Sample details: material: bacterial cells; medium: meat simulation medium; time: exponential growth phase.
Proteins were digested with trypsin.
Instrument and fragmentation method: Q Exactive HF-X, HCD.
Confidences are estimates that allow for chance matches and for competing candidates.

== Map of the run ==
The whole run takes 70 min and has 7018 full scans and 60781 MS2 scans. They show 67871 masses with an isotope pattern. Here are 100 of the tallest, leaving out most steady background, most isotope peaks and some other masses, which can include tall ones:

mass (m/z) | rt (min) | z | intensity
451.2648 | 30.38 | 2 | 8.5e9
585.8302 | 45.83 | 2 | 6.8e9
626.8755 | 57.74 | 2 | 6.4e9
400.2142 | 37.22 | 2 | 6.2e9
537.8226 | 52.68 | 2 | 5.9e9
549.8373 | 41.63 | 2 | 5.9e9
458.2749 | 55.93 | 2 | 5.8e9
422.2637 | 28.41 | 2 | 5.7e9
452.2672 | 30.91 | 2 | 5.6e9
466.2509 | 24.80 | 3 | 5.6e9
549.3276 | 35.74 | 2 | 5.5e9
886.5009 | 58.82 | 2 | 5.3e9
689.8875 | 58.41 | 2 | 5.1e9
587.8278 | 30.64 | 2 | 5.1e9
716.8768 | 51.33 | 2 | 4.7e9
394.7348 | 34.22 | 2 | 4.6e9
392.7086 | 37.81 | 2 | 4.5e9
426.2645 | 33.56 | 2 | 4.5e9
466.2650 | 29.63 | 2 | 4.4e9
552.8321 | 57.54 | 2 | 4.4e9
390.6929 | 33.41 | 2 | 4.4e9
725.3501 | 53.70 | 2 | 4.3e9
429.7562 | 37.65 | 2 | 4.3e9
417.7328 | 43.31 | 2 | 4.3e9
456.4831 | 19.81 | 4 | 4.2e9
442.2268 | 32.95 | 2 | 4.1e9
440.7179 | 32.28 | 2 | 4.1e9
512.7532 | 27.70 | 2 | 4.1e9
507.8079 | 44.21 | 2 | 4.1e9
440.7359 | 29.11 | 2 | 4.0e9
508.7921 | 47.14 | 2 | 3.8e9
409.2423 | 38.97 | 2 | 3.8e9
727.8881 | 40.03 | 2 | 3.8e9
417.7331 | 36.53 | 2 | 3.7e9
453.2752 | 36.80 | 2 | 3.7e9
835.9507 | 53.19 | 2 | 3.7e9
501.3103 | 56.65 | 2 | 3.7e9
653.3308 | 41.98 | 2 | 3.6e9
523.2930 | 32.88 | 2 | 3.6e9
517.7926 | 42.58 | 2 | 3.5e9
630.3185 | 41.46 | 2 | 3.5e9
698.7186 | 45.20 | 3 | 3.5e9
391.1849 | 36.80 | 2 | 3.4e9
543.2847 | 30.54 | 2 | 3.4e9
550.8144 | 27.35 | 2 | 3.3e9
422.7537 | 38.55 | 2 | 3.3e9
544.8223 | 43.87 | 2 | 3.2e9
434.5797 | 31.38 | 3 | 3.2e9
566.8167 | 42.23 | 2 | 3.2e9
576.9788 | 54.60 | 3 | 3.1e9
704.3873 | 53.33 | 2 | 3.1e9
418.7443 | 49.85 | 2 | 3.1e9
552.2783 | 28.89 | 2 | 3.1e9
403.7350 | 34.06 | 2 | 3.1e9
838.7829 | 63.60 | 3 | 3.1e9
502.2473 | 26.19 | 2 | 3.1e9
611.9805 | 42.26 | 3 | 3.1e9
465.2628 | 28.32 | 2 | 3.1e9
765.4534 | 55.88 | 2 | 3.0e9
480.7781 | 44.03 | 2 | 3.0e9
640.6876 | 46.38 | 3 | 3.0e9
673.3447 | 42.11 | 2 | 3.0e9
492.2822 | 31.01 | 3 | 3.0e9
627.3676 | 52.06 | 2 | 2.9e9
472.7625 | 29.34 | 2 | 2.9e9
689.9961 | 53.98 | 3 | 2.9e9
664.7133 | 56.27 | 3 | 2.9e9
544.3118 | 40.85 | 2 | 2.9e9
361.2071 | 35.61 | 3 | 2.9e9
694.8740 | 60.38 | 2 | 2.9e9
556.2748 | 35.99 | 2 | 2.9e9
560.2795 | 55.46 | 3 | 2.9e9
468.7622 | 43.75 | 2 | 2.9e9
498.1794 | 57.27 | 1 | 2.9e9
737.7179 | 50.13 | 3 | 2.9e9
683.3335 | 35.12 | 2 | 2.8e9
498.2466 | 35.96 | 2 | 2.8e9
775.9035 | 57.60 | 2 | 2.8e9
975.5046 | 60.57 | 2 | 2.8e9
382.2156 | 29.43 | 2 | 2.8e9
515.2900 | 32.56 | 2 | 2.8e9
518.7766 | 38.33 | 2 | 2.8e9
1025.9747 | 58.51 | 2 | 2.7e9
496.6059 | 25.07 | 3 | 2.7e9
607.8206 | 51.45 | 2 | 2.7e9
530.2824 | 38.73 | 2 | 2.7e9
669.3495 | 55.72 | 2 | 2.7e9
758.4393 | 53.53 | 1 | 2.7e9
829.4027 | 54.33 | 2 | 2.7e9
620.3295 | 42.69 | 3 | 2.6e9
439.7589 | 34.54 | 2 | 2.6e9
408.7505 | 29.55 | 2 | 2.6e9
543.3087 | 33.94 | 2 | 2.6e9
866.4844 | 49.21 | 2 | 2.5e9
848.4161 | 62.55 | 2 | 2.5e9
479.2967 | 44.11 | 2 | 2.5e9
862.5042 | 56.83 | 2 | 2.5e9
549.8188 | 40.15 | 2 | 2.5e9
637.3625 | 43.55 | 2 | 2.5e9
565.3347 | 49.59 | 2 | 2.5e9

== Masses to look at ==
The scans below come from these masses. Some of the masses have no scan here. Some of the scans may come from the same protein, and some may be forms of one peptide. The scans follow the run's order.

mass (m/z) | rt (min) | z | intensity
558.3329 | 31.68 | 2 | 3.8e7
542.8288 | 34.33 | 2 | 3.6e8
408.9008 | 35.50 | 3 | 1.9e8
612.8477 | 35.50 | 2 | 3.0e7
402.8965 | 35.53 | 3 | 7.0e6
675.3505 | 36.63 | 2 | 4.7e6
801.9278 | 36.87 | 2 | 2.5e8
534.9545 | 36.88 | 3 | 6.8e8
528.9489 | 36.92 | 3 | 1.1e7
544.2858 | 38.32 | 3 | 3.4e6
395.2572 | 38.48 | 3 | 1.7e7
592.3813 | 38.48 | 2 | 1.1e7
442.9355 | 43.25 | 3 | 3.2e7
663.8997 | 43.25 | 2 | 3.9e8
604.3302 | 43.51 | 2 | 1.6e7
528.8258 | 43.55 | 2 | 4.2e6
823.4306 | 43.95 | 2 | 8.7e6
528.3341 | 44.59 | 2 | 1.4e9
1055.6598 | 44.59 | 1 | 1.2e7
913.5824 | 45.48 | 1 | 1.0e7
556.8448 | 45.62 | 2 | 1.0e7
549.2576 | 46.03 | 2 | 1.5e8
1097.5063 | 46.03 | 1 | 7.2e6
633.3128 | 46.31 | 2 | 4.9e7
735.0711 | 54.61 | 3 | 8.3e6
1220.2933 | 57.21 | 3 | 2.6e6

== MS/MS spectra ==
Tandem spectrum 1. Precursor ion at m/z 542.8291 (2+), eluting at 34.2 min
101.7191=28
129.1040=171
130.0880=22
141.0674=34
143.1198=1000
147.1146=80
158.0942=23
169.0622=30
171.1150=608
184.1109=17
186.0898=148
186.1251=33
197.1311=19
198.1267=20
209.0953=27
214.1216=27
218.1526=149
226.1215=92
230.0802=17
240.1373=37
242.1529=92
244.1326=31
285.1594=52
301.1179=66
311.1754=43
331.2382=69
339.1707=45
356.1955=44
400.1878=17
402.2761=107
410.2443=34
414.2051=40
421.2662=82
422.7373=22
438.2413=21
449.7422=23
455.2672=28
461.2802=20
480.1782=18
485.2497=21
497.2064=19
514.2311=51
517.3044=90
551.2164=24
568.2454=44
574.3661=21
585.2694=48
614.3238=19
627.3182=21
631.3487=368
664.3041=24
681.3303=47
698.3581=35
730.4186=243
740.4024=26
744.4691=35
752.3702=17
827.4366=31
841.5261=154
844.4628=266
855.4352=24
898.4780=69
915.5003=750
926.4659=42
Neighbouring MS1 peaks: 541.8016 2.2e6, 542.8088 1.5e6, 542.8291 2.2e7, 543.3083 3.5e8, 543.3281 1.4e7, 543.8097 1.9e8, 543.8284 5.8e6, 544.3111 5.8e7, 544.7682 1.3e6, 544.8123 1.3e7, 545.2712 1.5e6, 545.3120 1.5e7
Best candidate: DKPGIIAGVSK
ID confidence: 0.90
Protein: UPF0237 protein KII88_06340 (KII88_06340, A0AB35G022)
Fragment ions: 129.1040 -> y1-H2O, 130.0880 -> y1-NH3, 147.1146 -> y1, 226.1215 -> b2-H2O, 244.1326 -> b2, 421.2662 -> y9++, 461.2802 -> y5, 574.3661 -> y6, 744.4691 -> y8, 841.5261 -> y9
Likely also present: AVANVNDAIAK/2 at m/z 543.31, with 171.1150 -> b2, 218.1526 -> y2, 242.1529 -> b3, 331.2382 -> y3, 356.1955 -> b4, 402.2761 -> y4, 455.2672 -> b5, 517.3044 -> y5, 631.3487 -> y6, 730.4186 -> y7, 844.4628 -> y8, 915.5003 -> y9

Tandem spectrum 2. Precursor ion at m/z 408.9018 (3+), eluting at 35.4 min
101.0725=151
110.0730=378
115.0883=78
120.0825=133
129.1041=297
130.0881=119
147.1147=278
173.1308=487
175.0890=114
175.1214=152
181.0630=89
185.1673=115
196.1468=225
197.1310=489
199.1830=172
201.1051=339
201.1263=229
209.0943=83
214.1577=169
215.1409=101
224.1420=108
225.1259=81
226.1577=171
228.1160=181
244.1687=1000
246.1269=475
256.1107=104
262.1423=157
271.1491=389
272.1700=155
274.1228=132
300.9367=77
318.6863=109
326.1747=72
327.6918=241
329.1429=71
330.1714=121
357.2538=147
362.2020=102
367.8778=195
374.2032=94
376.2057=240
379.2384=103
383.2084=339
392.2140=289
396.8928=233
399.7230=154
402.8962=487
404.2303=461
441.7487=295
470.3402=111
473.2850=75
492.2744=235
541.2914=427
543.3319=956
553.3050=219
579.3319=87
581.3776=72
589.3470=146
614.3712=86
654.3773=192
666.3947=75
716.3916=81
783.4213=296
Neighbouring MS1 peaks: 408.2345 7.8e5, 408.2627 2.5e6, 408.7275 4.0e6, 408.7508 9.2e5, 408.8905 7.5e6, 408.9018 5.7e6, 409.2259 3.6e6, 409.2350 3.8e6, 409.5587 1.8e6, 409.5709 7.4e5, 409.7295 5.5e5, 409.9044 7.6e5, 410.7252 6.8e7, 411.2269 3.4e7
Best candidate: QLTVEIHTQR
ID confidence: 0.99
Protein: UPF0237 protein KII88_06340 (KII88_06340, A0AB35G022)
Fragment ions: 101.0725 -> a1, 110.0730 -> imm. H, 175.1214 -> y1, 214.1577 -> a2, 224.1420 -> b2-H2O, 225.1259 -> b2-NH3, 262.1423 -> y4-H2O++, 271.1491 -> y4++, 318.6863 -> y5-H2O++, 326.1747 -> b3-NH3, 327.6918 -> y5++, 330.1714 -> int. TVE, 383.2084 -> y6-H2O++, 392.2140 -> y6++, 402.8962 -> precursor-H2O+++, 404.2303 -> y3, 441.7487 -> y7++, 492.2744 -> y8++, 541.2914 -> y4, 553.3050 -> b5-H2O, 654.3773 -> y5, 666.3947 -> b6-H2O, 783.4213 -> y6

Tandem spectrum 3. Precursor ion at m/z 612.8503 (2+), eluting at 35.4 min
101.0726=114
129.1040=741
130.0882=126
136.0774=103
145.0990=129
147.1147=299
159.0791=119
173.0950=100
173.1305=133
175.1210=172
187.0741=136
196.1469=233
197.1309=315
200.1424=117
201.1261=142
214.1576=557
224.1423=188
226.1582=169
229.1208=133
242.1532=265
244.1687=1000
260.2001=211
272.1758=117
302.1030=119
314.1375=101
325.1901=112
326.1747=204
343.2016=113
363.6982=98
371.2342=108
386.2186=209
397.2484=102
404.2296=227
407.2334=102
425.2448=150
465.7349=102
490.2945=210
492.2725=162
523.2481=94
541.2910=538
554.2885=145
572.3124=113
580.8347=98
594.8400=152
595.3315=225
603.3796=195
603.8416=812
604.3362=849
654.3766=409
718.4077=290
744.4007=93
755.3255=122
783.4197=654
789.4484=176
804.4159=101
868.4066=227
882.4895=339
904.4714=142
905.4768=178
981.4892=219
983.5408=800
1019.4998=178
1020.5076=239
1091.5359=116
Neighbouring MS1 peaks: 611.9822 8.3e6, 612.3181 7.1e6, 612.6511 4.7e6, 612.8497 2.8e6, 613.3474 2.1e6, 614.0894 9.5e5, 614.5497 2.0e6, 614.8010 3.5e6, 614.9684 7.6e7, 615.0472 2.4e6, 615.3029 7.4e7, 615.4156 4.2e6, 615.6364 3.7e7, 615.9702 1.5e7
Same neutral mass as scan 2, in a different charge state and at about the same time. The peaks in common include that scan's y1, y3, y4, y5, y6 and y8++.
Best candidate: QLTVEIHTQR
ID confidence: 0.90
Protein: UPF0237 protein KII88_06340 (KII88_06340, A0AB35G022)
Fragment ions: 101.0726 -> a1, 173.1305 -> int. TV-CO, 175.1210 -> y1, 201.1261 -> int. TV, 214.1576 -> a2, 224.1423 -> b2-H2O, 229.1208 -> int. VE, 242.1532 -> b2, 325.1901 -> b3-H2O, 326.1747 -> b3-NH3, 343.2016 -> b3, 386.2186 -> y3-H2O, 404.2296 -> y3, 425.2448 -> b4-NH3, 492.2725 -> y8++, 541.2910 -> y4, 554.2885 -> b5-NH3, 603.8416 -> precursor-H2O++, 604.3362 -> precursor-NH3++, 654.3766 -> y5, 783.4197 -> y6, 882.4895 -> y7, 905.4768 -> b8-NH3, 983.5408 -> y8
Likely also present: KAKEDATADDADLTELK/3 at m/z 611.98, with 147.1147 -> y1, 200.1424 -> b2, 260.2001 -> y2, 490.2945 -> y4, 572.3124 -> b5, 603.3796 -> y5, 718.4077 -> y6, 744.4007 -> b7, 789.4484 -> y7, 904.4714 -> y8, 1019.4998 -> y9

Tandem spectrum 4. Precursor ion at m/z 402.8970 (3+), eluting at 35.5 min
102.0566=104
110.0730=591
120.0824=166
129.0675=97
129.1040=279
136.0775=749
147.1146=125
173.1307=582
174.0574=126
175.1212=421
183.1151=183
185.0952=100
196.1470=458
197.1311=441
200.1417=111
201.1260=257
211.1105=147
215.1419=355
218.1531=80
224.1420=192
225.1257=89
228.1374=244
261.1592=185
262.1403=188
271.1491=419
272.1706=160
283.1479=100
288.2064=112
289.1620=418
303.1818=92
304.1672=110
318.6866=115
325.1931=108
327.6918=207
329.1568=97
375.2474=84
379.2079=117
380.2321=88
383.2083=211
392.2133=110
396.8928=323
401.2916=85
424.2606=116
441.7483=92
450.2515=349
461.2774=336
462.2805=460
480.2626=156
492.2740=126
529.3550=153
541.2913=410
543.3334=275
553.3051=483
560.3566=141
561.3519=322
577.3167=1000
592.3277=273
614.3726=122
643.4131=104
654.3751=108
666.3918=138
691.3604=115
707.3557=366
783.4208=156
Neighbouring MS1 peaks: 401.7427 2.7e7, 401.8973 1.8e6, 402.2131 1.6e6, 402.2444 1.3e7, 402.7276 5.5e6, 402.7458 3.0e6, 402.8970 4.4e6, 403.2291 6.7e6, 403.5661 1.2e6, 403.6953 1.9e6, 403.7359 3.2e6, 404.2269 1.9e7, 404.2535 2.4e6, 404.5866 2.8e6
Against scan 2, the neutral mass is about 18.01 Da lighter. The peaks in common include scan 2's y1, y4, y4++, y5, y5++, y6, y6++ and y7++.
Best candidate: QLT(-18.01)VEIHTQR
ID confidence: 0.80
Protein: UPF0237 protein KII88_06340 (KII88_06340, A0AB35G022), if the peptide is right
Fragment ions: 102.0566 -> imm. E, 110.0730 -> imm. H, 175.1212 -> y1, 224.1420 -> b2-H2O, 225.1257 -> b2-NH3, 262.1403 -> y4-H2O++, 271.1491 -> y4++, 303.1818 -> y2, 318.6866 -> y5-H2O++, 325.1931 -> b3, 327.6918 -> y5++, 383.2083 -> y6-H2O++, 392.2133 -> y6++, 396.8928 -> precursor-H2O+++, 424.2606 -> b4, 441.7483 -> y7++, 480.2626 -> int. IHTQ, 541.2913 -> y4, 553.3051 -> b5, 654.3751 -> y5, 666.3918 -> b6, 783.4208 -> y6

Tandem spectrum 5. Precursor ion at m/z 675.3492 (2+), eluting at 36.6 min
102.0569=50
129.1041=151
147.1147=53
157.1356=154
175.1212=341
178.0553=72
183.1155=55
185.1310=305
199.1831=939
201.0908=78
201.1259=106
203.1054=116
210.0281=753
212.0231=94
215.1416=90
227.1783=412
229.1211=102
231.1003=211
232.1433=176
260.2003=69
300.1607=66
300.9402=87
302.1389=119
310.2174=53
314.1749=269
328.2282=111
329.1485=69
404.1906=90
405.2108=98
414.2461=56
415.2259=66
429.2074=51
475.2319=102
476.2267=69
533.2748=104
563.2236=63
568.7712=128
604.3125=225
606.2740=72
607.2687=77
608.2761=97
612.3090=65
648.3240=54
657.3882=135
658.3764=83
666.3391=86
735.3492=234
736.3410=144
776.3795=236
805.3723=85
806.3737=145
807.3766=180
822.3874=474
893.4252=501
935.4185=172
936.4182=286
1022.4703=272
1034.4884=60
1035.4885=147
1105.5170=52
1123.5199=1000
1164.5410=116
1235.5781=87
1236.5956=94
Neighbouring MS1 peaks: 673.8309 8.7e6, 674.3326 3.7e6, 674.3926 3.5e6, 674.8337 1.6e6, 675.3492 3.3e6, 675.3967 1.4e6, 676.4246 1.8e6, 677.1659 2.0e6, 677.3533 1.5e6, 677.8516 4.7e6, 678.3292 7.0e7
Best candidate: IITEASMAQTER
ID confidence: 0.99
Protein: Large ribosomal subunit protein uL23 (rplW, A0AB35G0T8)
Fragment ions: 102.0569 -> imm. E, 175.1212 -> y1, 199.1831 -> a2, 201.0908 -> int. EA, 203.1054 -> int. TE-CO, 215.1416 -> int. IT, 227.1783 -> b2, 231.1003 -> int. TE, 302.1389 -> int. TEA, 310.2174 -> b3-H2O, 328.2282 -> b3, 405.2108 -> y3, 415.2259 -> int. ITEA, 533.2748 -> y4, 604.3125 -> y5, 666.3391 -> precursor-H2O++, 735.3492 -> y6, 822.3874 -> y7, 893.4252 -> y8, 1022.4703 -> y9, 1105.5170 -> y10-H2O, 1123.5199 -> y10, 1236.5956 -> y11

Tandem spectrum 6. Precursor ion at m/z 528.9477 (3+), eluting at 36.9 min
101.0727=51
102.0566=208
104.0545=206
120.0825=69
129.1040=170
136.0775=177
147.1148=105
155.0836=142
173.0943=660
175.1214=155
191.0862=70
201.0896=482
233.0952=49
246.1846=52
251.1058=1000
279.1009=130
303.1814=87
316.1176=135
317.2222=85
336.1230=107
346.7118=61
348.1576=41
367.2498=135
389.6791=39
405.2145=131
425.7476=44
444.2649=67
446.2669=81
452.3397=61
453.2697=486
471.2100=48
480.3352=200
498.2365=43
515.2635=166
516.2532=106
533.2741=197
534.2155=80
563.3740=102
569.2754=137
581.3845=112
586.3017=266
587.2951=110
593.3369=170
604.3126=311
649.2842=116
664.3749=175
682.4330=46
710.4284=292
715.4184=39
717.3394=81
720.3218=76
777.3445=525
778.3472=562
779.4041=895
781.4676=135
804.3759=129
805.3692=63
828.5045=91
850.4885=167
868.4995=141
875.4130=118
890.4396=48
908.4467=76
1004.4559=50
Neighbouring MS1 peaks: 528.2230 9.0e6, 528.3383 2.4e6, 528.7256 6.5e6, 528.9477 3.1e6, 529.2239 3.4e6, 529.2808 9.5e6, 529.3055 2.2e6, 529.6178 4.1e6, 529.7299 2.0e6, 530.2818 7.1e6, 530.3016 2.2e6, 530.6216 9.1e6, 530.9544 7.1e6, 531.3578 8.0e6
Best candidate: RPIITEAS(-18.01)MAQTER
ID confidence: 0.40
Alternative assignments: RPIITEASMAQT(-18.01)ER [0.15]; RPIITEASMAQTE(-18.01)R [0.05]
Protein: Large ribosomal subunit protein uL23 (rplW, A0AB35G0T8), if the peptide is right
Fragment ions (first sequence): 101.0727 -> imm. Q, 102.0566 -> imm. E, 104.0545 -> imm. M, 175.1214 -> y1, 346.7118 -> b6-H2O++, 367.2498 -> b3, 405.2145 -> y3, 425.7476 -> b8++, 452.3397 -> a4, 480.3352 -> b4, 515.2635 -> y4-H2O, 516.2532 -> y4-NH3, 533.2741 -> y4, 563.3740 -> b5-H2O, 581.3845 -> b5, 586.3017 -> y5-H2O, 604.3126 -> y5, 682.4330 -> a6, 710.4284 -> b6, 717.3394 -> y6-H2O, 781.4676 -> b7, 804.3759 -> y7, 850.4885 -> b8, 875.4130 -> y8, 1004.4559 -> y9

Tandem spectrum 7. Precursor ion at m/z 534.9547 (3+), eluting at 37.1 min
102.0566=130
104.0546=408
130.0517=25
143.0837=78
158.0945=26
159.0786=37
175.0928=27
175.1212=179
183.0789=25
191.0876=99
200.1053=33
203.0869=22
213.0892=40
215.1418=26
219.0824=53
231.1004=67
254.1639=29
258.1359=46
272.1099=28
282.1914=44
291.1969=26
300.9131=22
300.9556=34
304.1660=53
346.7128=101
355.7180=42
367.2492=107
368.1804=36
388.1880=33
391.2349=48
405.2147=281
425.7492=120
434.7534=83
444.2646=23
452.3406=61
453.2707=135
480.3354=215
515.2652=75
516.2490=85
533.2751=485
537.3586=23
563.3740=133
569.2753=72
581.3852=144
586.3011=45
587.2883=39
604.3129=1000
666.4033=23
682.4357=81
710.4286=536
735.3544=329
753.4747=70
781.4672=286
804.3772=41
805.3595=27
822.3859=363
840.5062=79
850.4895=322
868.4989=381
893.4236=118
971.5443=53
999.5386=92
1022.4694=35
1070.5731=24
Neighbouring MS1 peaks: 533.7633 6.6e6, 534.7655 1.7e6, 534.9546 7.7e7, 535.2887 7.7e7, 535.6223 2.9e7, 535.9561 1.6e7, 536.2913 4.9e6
Against scan 5, the neutral mass is about 253.16 Da heavier. The peaks in common include scan 5's y1, y3, y4, y5, y6, y7, y8 and y9. Moved by the same mass: that scan's b2 to 480.3354 (b4 here), b3 to 581.3852 (b5 here).
Best candidate: RPIITEASMAQTER
ID confidence: 0.99
Protein: Large ribosomal subunit protein uL23 (rplW, A0AB35G0T8)
Fragment ions: 102.0566 -> imm. E, 104.0546 -> imm. M, 158.0945 -> y1-NH3, 159.0786 -> int. AS, 175.0928 -> int. MA-CO, 175.1212 -> y1, 191.0876 -> int. SM-CO, 200.1053 -> int. AQ, 203.0869 -> int. MA, 213.0892 -> int. TE-H2O, 215.1418 -> int. IT, 219.0824 -> int. SM, 231.1004 -> int. TE, 254.1639 -> b2, 258.1359 -> y4-H2O++, 282.1914 -> b5-H2O++, 291.1969 -> b5++, 304.1660 -> y2, 346.7128 -> b6-H2O++, 355.7180 -> b6++, 367.2492 -> b3, 368.1804 -> y6++, 388.1880 -> y3-NH3, 391.2349 -> b7++, 405.2147 -> y3, 425.7492 -> b8-H2O++, 434.7534 -> b8++, 452.3406 -> a4, 480.3354 -> b4, 515.2652 -> y4-H2O, 516.2490 -> y4-NH3, 533.2751 -> y4, 563.3740 -> b5-H2O, 581.3852 -> b5, 586.3011 -> y5-H2O, 587.2883 -> y5-NH3, 604.3129 -> y5, 682.4357 -> a6, 710.4286 -> b6, 735.3544 -> y6, 753.4747 -> a7, 781.4672 -> b7, 804.3772 -> y7-H2O, 805.3595 -> y7-NH3, 822.3859 -> y7, 840.5062 -> a8, 850.4895 -> b8-H2O, 868.4989 -> b8, 893.4236 -> y8, 971.5443 -> a9, 999.5386 -> b9, 1022.4694 -> y9, 1070.5731 -> b10

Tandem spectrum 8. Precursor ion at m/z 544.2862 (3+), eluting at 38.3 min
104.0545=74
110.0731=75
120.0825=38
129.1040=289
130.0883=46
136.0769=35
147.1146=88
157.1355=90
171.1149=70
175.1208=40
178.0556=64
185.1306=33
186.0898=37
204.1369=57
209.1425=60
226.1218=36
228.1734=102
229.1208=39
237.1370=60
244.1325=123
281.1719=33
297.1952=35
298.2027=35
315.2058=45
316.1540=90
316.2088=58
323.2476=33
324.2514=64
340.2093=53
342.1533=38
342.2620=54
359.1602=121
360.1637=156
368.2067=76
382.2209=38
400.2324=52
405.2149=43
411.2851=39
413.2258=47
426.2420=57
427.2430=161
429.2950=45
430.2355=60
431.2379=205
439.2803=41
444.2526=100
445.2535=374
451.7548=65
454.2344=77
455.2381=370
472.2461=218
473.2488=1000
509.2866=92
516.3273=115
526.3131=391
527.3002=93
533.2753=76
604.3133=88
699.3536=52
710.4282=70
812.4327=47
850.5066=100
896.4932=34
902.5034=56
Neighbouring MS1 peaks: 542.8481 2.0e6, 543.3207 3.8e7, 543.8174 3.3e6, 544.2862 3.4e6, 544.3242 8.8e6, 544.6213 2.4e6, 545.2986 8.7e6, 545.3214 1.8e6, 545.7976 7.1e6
Best candidate: RPIITEAS(+27.99)MAQTER
ID confidence: 0.40
Protein: Large ribosomal subunit protein uL23 (rplW, A0AB35G0T8), if the peptide is right
Fragment ions: 104.0545 -> imm. M, 175.1208 -> y1, 237.1370 -> b2-NH3, 405.2149 -> y3, 533.2753 -> y4, 604.3133 -> y5, 710.4282 -> b6, 896.4932 -> b8

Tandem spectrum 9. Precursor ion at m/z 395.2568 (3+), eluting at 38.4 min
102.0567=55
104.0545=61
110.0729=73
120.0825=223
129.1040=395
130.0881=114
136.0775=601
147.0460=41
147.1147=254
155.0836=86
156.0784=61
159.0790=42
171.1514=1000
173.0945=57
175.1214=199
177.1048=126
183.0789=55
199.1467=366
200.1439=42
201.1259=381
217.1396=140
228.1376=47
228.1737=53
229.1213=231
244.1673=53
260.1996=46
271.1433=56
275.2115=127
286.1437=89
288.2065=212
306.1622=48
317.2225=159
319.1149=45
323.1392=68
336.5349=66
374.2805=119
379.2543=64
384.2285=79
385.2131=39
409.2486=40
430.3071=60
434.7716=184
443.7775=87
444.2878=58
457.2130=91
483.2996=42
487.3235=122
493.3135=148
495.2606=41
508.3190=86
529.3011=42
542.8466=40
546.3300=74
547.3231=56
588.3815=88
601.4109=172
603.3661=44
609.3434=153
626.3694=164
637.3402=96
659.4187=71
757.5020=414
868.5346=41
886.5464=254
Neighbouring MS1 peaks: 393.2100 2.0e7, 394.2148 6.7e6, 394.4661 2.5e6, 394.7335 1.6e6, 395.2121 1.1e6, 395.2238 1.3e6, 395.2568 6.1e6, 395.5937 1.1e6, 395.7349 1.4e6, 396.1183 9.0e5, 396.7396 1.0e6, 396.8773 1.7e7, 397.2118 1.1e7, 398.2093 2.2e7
Best candidate: VVVEGVNIVKK
ID confidence: 0.99
Protein: Large ribosomal subunit protein uL24 (rplX, A0AB35FZP4)
Fragment ions: 102.0567 -> imm. E, 129.1040 -> y1-H2O, 130.0881 -> y1-NH3, 147.1147 -> y1, 171.1514 -> a2, 199.1467 -> b2, 271.1433 -> int. GVN, 275.2115 -> y2, 286.1437 -> int. VEG, 374.2805 -> y3, 379.2543 -> y7++, 384.2285 -> int. GVNI, 385.2131 -> int. VVEG, 409.2486 -> b4-H2O, 434.7716 -> y8-H2O++, 443.7775 -> y8++, 493.3135 -> y9++, 542.8466 -> y10++, 601.4109 -> y5, 757.5020 -> y7, 868.5346 -> y8-H2O, 886.5464 -> y8

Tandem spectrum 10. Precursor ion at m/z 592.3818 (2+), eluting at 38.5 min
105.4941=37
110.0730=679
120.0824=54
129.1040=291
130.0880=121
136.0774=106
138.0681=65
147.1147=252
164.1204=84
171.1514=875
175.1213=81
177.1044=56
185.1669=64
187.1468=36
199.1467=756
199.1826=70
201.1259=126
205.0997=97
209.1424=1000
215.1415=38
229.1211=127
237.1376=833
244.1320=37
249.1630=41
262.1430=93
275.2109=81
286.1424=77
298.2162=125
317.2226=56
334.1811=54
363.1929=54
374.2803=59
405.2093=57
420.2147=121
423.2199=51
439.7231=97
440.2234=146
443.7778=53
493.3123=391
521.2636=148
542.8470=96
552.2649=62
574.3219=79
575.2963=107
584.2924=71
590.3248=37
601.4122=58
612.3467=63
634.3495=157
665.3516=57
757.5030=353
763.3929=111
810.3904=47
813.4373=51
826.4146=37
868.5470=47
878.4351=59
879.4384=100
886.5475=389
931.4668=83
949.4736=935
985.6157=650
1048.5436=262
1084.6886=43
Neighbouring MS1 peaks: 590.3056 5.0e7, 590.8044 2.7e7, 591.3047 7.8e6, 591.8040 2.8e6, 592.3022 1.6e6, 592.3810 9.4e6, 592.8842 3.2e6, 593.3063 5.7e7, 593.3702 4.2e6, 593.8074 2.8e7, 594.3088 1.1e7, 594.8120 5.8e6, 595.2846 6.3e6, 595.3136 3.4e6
The same neutral mass as scan 9, in a different charge state and at about the same time. Recurring here: scan 9's y2, y3, y5, y7, y8, y8++, y9++ and y10++.
Best candidate: VVVEGVNIVKK
ID confidence: 0.99
Protein: Large ribosomal subunit protein uL24 (rplX, A0AB35FZP4)
Fragment ions: 129.1040 -> y1-H2O, 130.0880 -> y1-NH3, 147.1147 -> y1, 171.1514 -> a2, 199.1467 -> b2, 275.2109 -> y2, 286.1424 -> int. VEG, 298.2162 -> b3, 374.2803 -> y3, 443.7778 -> y8++, 493.3123 -> y9++, 542.8470 -> y10++, 601.4122 -> y5, 757.5030 -> y7, 886.5475 -> y8, 985.6157 -> y9, 1084.6886 -> y10
Likely also present: HVWELTGTDK/2 at m/z 593.31, with 237.1376 -> b2, 262.1430 -> y2, 363.1929 -> y3, 420.2147 -> y4, 423.2199 -> b3, 521.2636 -> y5, 552.2649 -> b4, 634.3495 -> y6, 665.3516 -> b5, 763.3929 -> y7, 949.4736 -> y8, 1048.5436 -> y9

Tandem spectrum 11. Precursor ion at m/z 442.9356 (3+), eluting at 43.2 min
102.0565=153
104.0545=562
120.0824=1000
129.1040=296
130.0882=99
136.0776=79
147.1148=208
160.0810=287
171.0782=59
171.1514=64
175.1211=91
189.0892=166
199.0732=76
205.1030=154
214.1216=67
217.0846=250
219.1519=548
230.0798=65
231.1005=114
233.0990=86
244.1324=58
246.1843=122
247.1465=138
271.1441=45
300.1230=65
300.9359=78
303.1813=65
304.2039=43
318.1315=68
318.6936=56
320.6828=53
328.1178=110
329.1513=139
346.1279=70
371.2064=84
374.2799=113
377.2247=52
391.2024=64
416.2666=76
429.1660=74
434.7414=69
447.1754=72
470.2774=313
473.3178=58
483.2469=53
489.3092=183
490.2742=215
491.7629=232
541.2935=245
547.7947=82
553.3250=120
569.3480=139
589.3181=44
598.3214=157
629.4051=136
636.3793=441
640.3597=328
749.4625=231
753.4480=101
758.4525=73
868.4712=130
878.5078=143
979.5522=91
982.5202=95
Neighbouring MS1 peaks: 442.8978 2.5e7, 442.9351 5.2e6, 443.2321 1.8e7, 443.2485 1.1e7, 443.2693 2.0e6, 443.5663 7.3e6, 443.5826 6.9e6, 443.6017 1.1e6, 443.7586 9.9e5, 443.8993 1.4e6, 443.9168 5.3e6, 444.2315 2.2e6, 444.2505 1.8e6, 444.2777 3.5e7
Best candidate: DRVVVEGVNIVK
ID confidence: 0.90
Protein: Large ribosomal subunit protein uL24 (rplX, A0AB35FZP4)
Fragment ions: 102.0565 -> imm. E, 129.1040 -> y1-H2O, 130.0882 -> y1-NH3, 147.1148 -> y1, 246.1843 -> y2, 371.2064 -> b3, 470.2774 -> b4, 473.3178 -> y4, 569.3480 -> b5, 629.4051 -> y6, 758.4525 -> y7
Likely also present: FVVNDISHLQR/3 at m/z 443.25, with 175.1211 -> y1, 247.1465 -> b2, 303.1813 -> y2, 416.2666 -> y3, 553.3250 -> y4, 640.3597 -> y5, 753.4480 -> y6, 868.4712 -> y7, 982.5202 -> y8

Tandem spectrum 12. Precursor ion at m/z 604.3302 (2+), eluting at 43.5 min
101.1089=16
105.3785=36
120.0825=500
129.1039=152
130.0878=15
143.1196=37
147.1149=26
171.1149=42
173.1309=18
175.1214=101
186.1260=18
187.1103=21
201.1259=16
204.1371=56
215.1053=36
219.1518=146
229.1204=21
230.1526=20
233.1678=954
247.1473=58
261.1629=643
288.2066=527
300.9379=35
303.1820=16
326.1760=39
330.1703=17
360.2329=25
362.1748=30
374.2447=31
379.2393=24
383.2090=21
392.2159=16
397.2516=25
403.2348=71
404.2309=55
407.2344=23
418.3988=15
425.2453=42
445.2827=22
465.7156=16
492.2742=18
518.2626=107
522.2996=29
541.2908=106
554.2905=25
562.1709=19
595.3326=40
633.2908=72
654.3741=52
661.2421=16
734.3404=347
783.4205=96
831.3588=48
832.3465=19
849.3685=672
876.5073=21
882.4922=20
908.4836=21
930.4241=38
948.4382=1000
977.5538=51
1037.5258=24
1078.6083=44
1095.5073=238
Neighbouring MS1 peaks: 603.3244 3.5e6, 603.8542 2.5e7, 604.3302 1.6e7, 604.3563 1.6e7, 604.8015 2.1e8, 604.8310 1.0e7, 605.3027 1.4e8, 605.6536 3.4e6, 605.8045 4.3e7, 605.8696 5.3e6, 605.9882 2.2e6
Compared with scan 2, the neutral mass is about 17.04 Da lighter. Shared peaks include that scan's y1, y3, y4, y5, y6, y6++ and y8++.
Best candidate: (-17.03)-QLTVEIHTQR
ID confidence: 0.90
Protein: UPF0237 protein KII88_06340 (KII88_06340, A0AB35G022)
Fragment ions: 175.1214 -> y1, 303.1820 -> y2, 326.1760 -> b3, 383.2090 -> y6-H2O++, 392.2159 -> y6++, 397.2516 -> a4, 404.2309 -> y3, 407.2344 -> b4-H2O, 425.2453 -> b4, 492.2742 -> y8++, 541.2908 -> y4, 554.2905 -> b5, 595.3326 -> precursor-H2O++, 654.3741 -> y5, 783.4205 -> y6, 882.4922 -> y7, 1078.6083 -> y9-H2O
Likely also present: IFVDTDDDIR/2 at m/z 604.80, with 261.1629 -> b2, 288.2066 -> y2, 360.2329 -> b3, 403.2348 -> y3, 518.2626 -> y4, 633.2908 -> y5, 734.3404 -> y6, 849.3685 -> y7, 948.4382 -> y8, 1095.5073 -> y9

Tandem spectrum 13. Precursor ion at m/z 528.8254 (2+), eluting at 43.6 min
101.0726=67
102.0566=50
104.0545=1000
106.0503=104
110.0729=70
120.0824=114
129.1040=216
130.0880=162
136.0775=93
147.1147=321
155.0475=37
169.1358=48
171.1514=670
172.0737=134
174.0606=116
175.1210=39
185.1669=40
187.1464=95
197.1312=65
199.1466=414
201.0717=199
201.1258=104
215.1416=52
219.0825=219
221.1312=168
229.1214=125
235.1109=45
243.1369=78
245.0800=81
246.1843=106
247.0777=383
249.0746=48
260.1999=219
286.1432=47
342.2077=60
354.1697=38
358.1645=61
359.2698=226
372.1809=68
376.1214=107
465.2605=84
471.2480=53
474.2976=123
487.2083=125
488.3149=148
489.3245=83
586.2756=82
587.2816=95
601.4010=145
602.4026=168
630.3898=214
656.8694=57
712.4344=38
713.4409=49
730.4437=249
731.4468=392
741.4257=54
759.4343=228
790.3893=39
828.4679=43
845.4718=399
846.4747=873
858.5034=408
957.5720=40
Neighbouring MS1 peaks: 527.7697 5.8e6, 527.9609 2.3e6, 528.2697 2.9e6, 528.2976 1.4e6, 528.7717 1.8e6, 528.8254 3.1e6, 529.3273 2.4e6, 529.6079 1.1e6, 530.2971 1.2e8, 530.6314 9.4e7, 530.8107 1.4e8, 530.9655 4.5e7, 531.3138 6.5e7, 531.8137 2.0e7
Compared with scan 9, the neutral mass is about 127.11 Da lighter. The peaks in common include scan 9's b2 and y1. Moved by the same mass: that scan's y5 to 474.2976 (y4 here), y7 to 630.3898 (y6 here), y8 to 759.4343 (y7 here).
Best candidate: VVVEGVN(+0.98)IVK
ID confidence: 0.99
Protein: Large ribosomal subunit protein uL24 (rplX, A0AB35FZP4)
Fragment ions: 102.0566 -> imm. E, 129.1040 -> y1-H2O, 130.0880 -> y1-NH3, 147.1147 -> y1, 171.1514 -> a2, 199.1466 -> b2, 246.1843 -> y2, 286.1432 -> int. VEG, 359.2698 -> y3, 474.2976 -> y4, 630.3898 -> y6, 741.4257 -> y7-H2O, 759.4343 -> y7, 858.5034 -> y8, 957.5720 -> y9

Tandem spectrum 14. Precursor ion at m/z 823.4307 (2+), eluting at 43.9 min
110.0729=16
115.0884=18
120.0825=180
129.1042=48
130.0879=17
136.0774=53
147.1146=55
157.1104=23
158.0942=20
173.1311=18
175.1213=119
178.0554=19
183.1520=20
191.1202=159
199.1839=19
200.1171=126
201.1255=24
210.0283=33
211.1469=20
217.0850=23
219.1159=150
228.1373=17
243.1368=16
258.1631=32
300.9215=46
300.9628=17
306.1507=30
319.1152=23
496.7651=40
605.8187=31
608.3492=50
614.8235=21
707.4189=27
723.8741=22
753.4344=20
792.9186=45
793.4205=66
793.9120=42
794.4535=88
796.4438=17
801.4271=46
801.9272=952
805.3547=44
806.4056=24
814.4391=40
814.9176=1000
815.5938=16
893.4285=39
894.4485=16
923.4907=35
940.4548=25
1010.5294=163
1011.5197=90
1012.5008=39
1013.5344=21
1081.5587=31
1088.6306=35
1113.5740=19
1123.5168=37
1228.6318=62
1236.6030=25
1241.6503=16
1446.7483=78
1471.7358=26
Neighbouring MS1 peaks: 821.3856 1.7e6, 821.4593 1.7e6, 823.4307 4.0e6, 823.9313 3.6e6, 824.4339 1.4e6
Compared with scan 7, this peptide measures about 43.00 Da heavier. The peaks in common include scan 7's y1 and y8. Shifted by that mass: that scan's b6 to 753.4344, b10 to 1113.5740.
Best candidate: (+43.01)-RPIITEASMAQTER
ID confidence: 0.85
Protein: Large ribosomal subunit protein uL23 (rplW, A0AB35G0T8)
Fragment ions: 157.1104 -> y1-H2O, 158.0942 -> y1-NH3, 175.1213 -> y1, 200.1171 -> b1, 723.8741 -> y13++, 753.4344 -> b6, 805.3547 -> y7-NH3, 814.9176 -> precursor-NH3++, 893.4285 -> y8, 1113.5740 -> b10, 1123.5168 -> y10, 1236.6030 -> y11, 1241.6503 -> b11, 1446.7483 -> y13, 1471.7358 -> b13

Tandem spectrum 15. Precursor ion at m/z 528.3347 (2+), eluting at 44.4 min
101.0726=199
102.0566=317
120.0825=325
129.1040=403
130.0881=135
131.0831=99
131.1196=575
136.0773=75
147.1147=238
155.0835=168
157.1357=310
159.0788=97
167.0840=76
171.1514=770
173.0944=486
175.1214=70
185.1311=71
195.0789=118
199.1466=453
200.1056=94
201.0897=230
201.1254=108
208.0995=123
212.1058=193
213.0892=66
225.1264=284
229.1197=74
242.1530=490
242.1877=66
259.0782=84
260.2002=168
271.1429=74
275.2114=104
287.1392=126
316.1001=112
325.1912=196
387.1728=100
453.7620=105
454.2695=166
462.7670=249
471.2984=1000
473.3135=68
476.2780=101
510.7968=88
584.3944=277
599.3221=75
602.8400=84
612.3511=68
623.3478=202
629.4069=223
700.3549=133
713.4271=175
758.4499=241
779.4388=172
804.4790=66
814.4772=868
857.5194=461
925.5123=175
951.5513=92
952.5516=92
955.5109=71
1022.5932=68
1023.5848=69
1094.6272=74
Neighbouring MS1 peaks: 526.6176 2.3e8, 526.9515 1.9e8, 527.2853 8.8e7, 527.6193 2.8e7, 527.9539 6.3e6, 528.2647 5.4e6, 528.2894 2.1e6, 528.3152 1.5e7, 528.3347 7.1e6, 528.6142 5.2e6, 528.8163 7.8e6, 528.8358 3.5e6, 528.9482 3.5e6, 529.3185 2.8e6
Compared with scan 13, the neutral mass is about 0.98 Da lighter. The peaks in common include scan 13's b2 and y1. Shifted by that mass: scan 13's y4 to 473.3135, y6 to 629.4069, y7 to 758.4499, y8 to 857.5194.
Best candidate: VVVEGVNIVK
ID confidence: 0.90
Alternative assignments: VVVEGVNVIK [0.05]
Protein: Large ribosomal subunit protein uL24 (rplX, A0AB35FZP4)
Fragment ions (first sequence): 102.0566 -> imm. E, 129.1040 -> y1-H2O, 130.0881 -> y1-NH3, 147.1147 -> y1, 171.1514 -> a2, 199.1466 -> b2, 473.3135 -> y4, 629.4069 -> y6, 758.4499 -> y7, 857.5194 -> y8

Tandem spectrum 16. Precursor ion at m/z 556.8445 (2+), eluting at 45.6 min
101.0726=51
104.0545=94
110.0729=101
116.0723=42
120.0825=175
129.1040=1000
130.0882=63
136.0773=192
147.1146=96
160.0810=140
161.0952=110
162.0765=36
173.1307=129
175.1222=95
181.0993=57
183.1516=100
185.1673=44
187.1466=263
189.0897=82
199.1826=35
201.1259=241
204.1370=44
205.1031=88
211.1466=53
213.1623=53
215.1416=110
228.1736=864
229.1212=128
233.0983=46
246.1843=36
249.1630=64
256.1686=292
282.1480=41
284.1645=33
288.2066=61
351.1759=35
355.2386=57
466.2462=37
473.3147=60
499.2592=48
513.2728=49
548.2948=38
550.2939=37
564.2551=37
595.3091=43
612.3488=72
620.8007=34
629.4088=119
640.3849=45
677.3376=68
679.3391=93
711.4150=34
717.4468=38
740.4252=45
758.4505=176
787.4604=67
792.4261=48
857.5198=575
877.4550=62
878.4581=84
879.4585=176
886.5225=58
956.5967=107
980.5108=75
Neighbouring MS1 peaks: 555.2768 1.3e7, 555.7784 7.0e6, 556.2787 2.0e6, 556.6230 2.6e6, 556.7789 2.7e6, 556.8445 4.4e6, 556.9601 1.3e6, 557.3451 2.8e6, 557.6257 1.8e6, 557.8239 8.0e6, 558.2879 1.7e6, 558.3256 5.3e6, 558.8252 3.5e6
Compared with scan 15, the neutral mass is about 57.02 Da heavier. Shared peaks include that scan's y1, y4, y6, y7 and y8. Shifted by that mass: scan 15's b2 to 256.1686.
Best candidate: (+57.02)-VVVEGVNIVK
ID confidence: 0.70
Protein: Large ribosomal subunit protein uL24 (rplX, A0AB35FZP4), if the peptide is right
Fragment ions: 129.1040 -> a1, 130.0882 -> y1-NH3, 147.1146 -> y1, 185.1673 -> int. IV-CO, 201.1259 -> int. VE-CO, 213.1623 -> int. IV, 228.1736 -> a2, 229.1212 -> int. VE, 246.1843 -> y2, 256.1686 -> b2, 355.2386 -> b3, 473.3147 -> y4, 629.4088 -> y6, 758.4505 -> y7, 857.5198 -> y8, 956.5967 -> y9

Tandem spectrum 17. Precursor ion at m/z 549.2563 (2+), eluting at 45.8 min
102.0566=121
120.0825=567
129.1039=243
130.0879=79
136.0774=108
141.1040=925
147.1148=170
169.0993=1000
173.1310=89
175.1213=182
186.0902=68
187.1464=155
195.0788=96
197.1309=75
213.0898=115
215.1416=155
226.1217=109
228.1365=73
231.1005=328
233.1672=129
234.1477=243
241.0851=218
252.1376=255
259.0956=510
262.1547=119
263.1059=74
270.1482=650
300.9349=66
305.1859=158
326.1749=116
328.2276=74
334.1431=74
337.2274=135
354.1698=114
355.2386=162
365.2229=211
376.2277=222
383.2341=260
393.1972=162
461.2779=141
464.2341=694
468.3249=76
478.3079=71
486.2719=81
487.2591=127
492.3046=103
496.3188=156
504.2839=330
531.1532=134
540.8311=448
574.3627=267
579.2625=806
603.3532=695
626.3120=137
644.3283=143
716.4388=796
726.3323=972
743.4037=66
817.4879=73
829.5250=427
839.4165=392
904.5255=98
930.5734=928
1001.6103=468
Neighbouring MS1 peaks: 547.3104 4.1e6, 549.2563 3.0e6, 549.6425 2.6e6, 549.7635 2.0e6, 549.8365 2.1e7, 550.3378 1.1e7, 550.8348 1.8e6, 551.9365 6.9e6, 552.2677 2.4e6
Best candidate: EEIFDAMSR
ID confidence: 0.99
Protein: UPF0237 protein KII88_06340 (KII88_06340, A0AB35G022)
Fragment ions: 102.0566 -> a1, 120.0825 -> imm. F, 175.1213 -> y1, 231.1005 -> a2, 241.0851 -> b2-H2O, 259.0956 -> b2, 262.1547 -> y2, 334.1431 -> int. FDA, 354.1698 -> b3-H2O, 393.1972 -> y3, 464.2341 -> y4, 579.2625 -> y5, 726.3323 -> y6, 839.4165 -> y7
Likely also present: KVDEATVSGSVLSNLK/3 at m/z 549.64, with 147.1148 -> y1, 461.2779 -> y4, 574.3627 -> y5, 644.3283 -> b6, 743.4037 -> b7, 817.4879 -> y8, 904.5255 -> y9

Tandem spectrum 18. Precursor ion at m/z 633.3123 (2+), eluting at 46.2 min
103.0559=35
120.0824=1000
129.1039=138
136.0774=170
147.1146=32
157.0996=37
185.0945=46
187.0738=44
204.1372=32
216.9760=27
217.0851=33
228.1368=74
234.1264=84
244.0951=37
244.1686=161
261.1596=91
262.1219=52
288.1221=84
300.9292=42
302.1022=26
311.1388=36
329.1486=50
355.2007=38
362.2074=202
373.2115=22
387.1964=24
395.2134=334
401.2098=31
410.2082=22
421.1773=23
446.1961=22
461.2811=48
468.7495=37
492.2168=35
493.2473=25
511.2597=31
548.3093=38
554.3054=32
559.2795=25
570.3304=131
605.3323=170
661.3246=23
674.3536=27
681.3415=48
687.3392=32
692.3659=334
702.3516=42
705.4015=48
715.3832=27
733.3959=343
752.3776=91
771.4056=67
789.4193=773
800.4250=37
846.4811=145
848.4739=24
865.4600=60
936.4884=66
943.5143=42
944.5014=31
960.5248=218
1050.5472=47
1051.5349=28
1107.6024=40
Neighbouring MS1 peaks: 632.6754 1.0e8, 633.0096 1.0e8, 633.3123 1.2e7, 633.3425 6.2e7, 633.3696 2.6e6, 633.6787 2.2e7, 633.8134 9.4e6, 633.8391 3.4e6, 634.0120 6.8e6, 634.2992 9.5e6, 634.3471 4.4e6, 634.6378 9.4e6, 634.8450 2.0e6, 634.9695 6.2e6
Best candidate: DSKDIQIFNEG
ID confidence: 0.90
Protein: Large ribosomal subunit protein uL23 (rplW, A0AB35G0T8)
Fragment ions: 120.0824 -> imm. F, 187.0738 -> y2-H2O, 302.1022 -> y3-NH3, 446.1961 -> b4, 559.2795 -> b5, 687.3392 -> b6, 800.4250 -> b7

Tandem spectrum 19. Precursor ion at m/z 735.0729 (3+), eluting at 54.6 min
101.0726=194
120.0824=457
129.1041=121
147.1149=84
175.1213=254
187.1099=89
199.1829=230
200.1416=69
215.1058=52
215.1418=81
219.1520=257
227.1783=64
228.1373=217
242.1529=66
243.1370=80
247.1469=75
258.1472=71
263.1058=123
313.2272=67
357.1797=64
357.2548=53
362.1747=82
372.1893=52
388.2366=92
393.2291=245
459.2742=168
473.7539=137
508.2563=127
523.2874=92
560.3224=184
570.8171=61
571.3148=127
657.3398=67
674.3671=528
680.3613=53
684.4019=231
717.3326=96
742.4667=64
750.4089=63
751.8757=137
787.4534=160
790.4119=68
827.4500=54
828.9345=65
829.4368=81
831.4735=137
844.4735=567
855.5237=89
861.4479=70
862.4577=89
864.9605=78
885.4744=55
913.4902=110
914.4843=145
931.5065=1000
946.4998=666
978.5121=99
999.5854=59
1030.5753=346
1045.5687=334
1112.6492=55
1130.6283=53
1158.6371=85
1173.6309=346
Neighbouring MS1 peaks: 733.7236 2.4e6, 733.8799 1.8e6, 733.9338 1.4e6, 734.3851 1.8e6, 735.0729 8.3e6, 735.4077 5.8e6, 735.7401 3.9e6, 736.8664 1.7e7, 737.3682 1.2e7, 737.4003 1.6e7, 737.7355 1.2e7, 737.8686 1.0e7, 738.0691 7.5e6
Best candidate: KAIEEIFDVQVSGLNTANVR
ID confidence: 0.99
Protein: Large ribosomal subunit protein uL23 (rplW, A0AB35G0T8)
Fragment ions: 101.0726 -> imm. Q, 120.0824 -> imm. F, 175.1213 -> y1, 187.1099 -> int. VS, 200.1416 -> b2, 215.1058 -> int. DV, 215.1418 -> int. IE-CO, 228.1373 -> int. VQ, 243.1370 -> int. IE, 258.1472 -> int. SGL, 263.1058 -> int. FD, 313.2272 -> b3, 362.1747 -> int. FDV, 372.1893 -> int. QVSG, 388.2366 -> y3, 459.2742 -> y4, 473.7539 -> b8++, 523.2874 -> b9++, 560.3224 -> y5, 570.8171 -> y11-H2O++, 571.3148 -> b5, 657.3398 -> y6-NH3, 674.3671 -> y6, 684.4019 -> b6, 787.4534 -> y7, 827.4500 -> y8-NH3, 831.4735 -> b7, 844.4735 -> y8, 913.4902 -> y9-H2O, 914.4843 -> y9-NH3, 931.5065 -> y9, 946.4998 -> b8, 1030.5753 -> y10, 1045.5687 -> b9, 1158.6371 -> y11, 1173.6309 -> b10

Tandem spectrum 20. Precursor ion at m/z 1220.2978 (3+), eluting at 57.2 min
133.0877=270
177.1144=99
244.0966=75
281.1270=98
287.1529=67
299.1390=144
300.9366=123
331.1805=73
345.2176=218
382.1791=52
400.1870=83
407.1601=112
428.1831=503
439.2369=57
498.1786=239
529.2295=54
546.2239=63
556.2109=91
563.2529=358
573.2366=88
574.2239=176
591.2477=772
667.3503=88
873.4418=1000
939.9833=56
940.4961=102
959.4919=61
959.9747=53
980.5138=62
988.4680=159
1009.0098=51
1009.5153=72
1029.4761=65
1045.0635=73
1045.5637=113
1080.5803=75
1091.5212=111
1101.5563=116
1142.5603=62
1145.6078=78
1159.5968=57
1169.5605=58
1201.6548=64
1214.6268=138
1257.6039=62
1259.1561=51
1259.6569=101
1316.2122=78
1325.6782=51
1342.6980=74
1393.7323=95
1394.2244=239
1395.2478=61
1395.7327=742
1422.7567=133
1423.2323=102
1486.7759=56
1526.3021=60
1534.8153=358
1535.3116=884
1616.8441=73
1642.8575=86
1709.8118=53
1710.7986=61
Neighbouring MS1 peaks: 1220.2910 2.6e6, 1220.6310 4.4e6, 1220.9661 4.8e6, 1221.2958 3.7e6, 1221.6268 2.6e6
Best candidate: PSNEYPQGGVIDIEAPIHVSNVQLLDPSTNEPTK
ID confidence: 0.99
Protein: Large ribosomal subunit protein uL24 (rplX, A0AB35FZP4)
Fragment ions: 244.0966 -> int. NE, 281.1270 -> b3-H2O, 299.1390 -> b3, 345.2176 -> y3, 400.1870 -> a4, 407.1601 -> int. NEY, 428.1831 -> b4, 439.2369 -> int. PQGGV, 529.2295 -> int. PSTNE, 563.2529 -> a5, 573.2366 -> b5-H2O, 574.2239 -> b5-NH3, 591.2477 -> b5, 873.4418 -> y8, 939.9833 -> y17++, 959.4919 -> b18++, 988.4680 -> y9, 1009.0098 -> b19++, 1009.5153 -> b19++ 13C, 1029.4761 -> b10, 1045.0635 -> y19++, 1045.5637 -> y19++ 13C, 1080.5803 -> y20++, 1101.5563 -> y10, 1142.5603 -> b11, 1201.6548 -> y22++, 1259.1561 -> y23++, 1259.6569 -> y23++ 13C, 1325.6782 -> y12-NH3, 1342.6980 -> y12, 1393.7323 -> b26++, 1394.2244 -> b26++ 13C, 1526.3021 -> y29-NH3++, 1534.8153 -> y29++, 1535.3116 -> y29++ 13C, 1642.8575 -> y15

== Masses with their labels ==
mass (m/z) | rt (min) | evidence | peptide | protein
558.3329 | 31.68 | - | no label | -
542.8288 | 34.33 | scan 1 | DKPGIIAGVSK | UPF0237 protein KII88_06340 (A0AB35G022)
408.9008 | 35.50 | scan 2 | QLTVEIHTQR | UPF0237 protein KII88_06340 (A0AB35G022)
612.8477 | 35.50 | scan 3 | QLTVEIHTQR | UPF0237 protein KII88_06340 (A0AB35G022)
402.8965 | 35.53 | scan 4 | QLT(-18.01)VEIHTQR (uncertain) | UPF0237 protein KII88_06340 (A0AB35G022), if the peptide is right
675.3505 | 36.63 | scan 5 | IITEASMAQTER | rplW
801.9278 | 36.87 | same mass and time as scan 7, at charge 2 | RPIITEASMAQTER | rplW
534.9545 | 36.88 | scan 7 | RPIITEASMAQTER | rplW
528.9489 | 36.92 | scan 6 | RPIITEAS(-18.01)MAQTER (only a guess) | rplW, if the peptide is right
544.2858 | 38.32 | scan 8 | RPIITEAS(+27.99)MAQTER (only a guess) | rplW, if the peptide is right
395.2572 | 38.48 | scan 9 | VVVEGVNIVKK | rplX
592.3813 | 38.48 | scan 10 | VVVEGVNIVKK | rplX
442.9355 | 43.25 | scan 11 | DRVVVEGVNIVK | rplX
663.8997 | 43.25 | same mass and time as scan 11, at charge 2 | DRVVVEGVNIVK | rplX
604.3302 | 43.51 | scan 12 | (-17.03)-QLTVEIHTQR | UPF0237 protein KII88_06340 (A0AB35G022)
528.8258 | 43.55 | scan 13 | VVVEGVN(+0.98)IVK | rplX
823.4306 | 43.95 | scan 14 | (+43.01)-RPIITEASMAQTER | rplW
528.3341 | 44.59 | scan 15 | VVVEGVNIVK | rplX
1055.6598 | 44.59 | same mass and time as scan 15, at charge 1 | VVVEGVNIVK | rplX
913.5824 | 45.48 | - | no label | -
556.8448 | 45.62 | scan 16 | (+57.02)-VVVEGVNIVK (uncertain) | rplX, if the peptide is right
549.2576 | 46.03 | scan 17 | EEIFDAMSR | UPF0237 protein KII88_06340 (A0AB35G022)
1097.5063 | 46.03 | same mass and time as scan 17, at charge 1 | EEIFDAMSR | UPF0237 protein KII88_06340 (A0AB35G022)
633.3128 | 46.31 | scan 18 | DSKDIQIFNEG | rplW
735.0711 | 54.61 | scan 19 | KAIEEIFDVQVSGLNTANVR | rplW
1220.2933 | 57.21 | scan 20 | PSNEYPQGGVIDIEAPIHVSNVQLLDPSTNEPTK | rplX

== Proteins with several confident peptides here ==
- Scans 1, 2, 3, 12 and 17: 3 peptides of UPF0237 protein KII88_06340 (KII88_06340, A0AB35G022). These scans cover residues 12-22 and 71-89 of its 90 residues. Scan 4 may belong here too.
- Scans 5, 7, 14, 18 and 19: 4 peptides of Large ribosomal subunit protein uL23 (rplW, A0AB35G0T8). These scans cover residues 9-22, 40-59 and 85-95 of its 95 residues. Scans 6 and 8 may belong here too.
- Scans 9, 10, 11, 13, 15 and 20: 4 peptides of Large ribosomal subunit protein uL24 (rplX, A0AB35FZP4). These scans cover residues 31-43 and 47-80 of its 102 residues. Scan 16 may belong here too.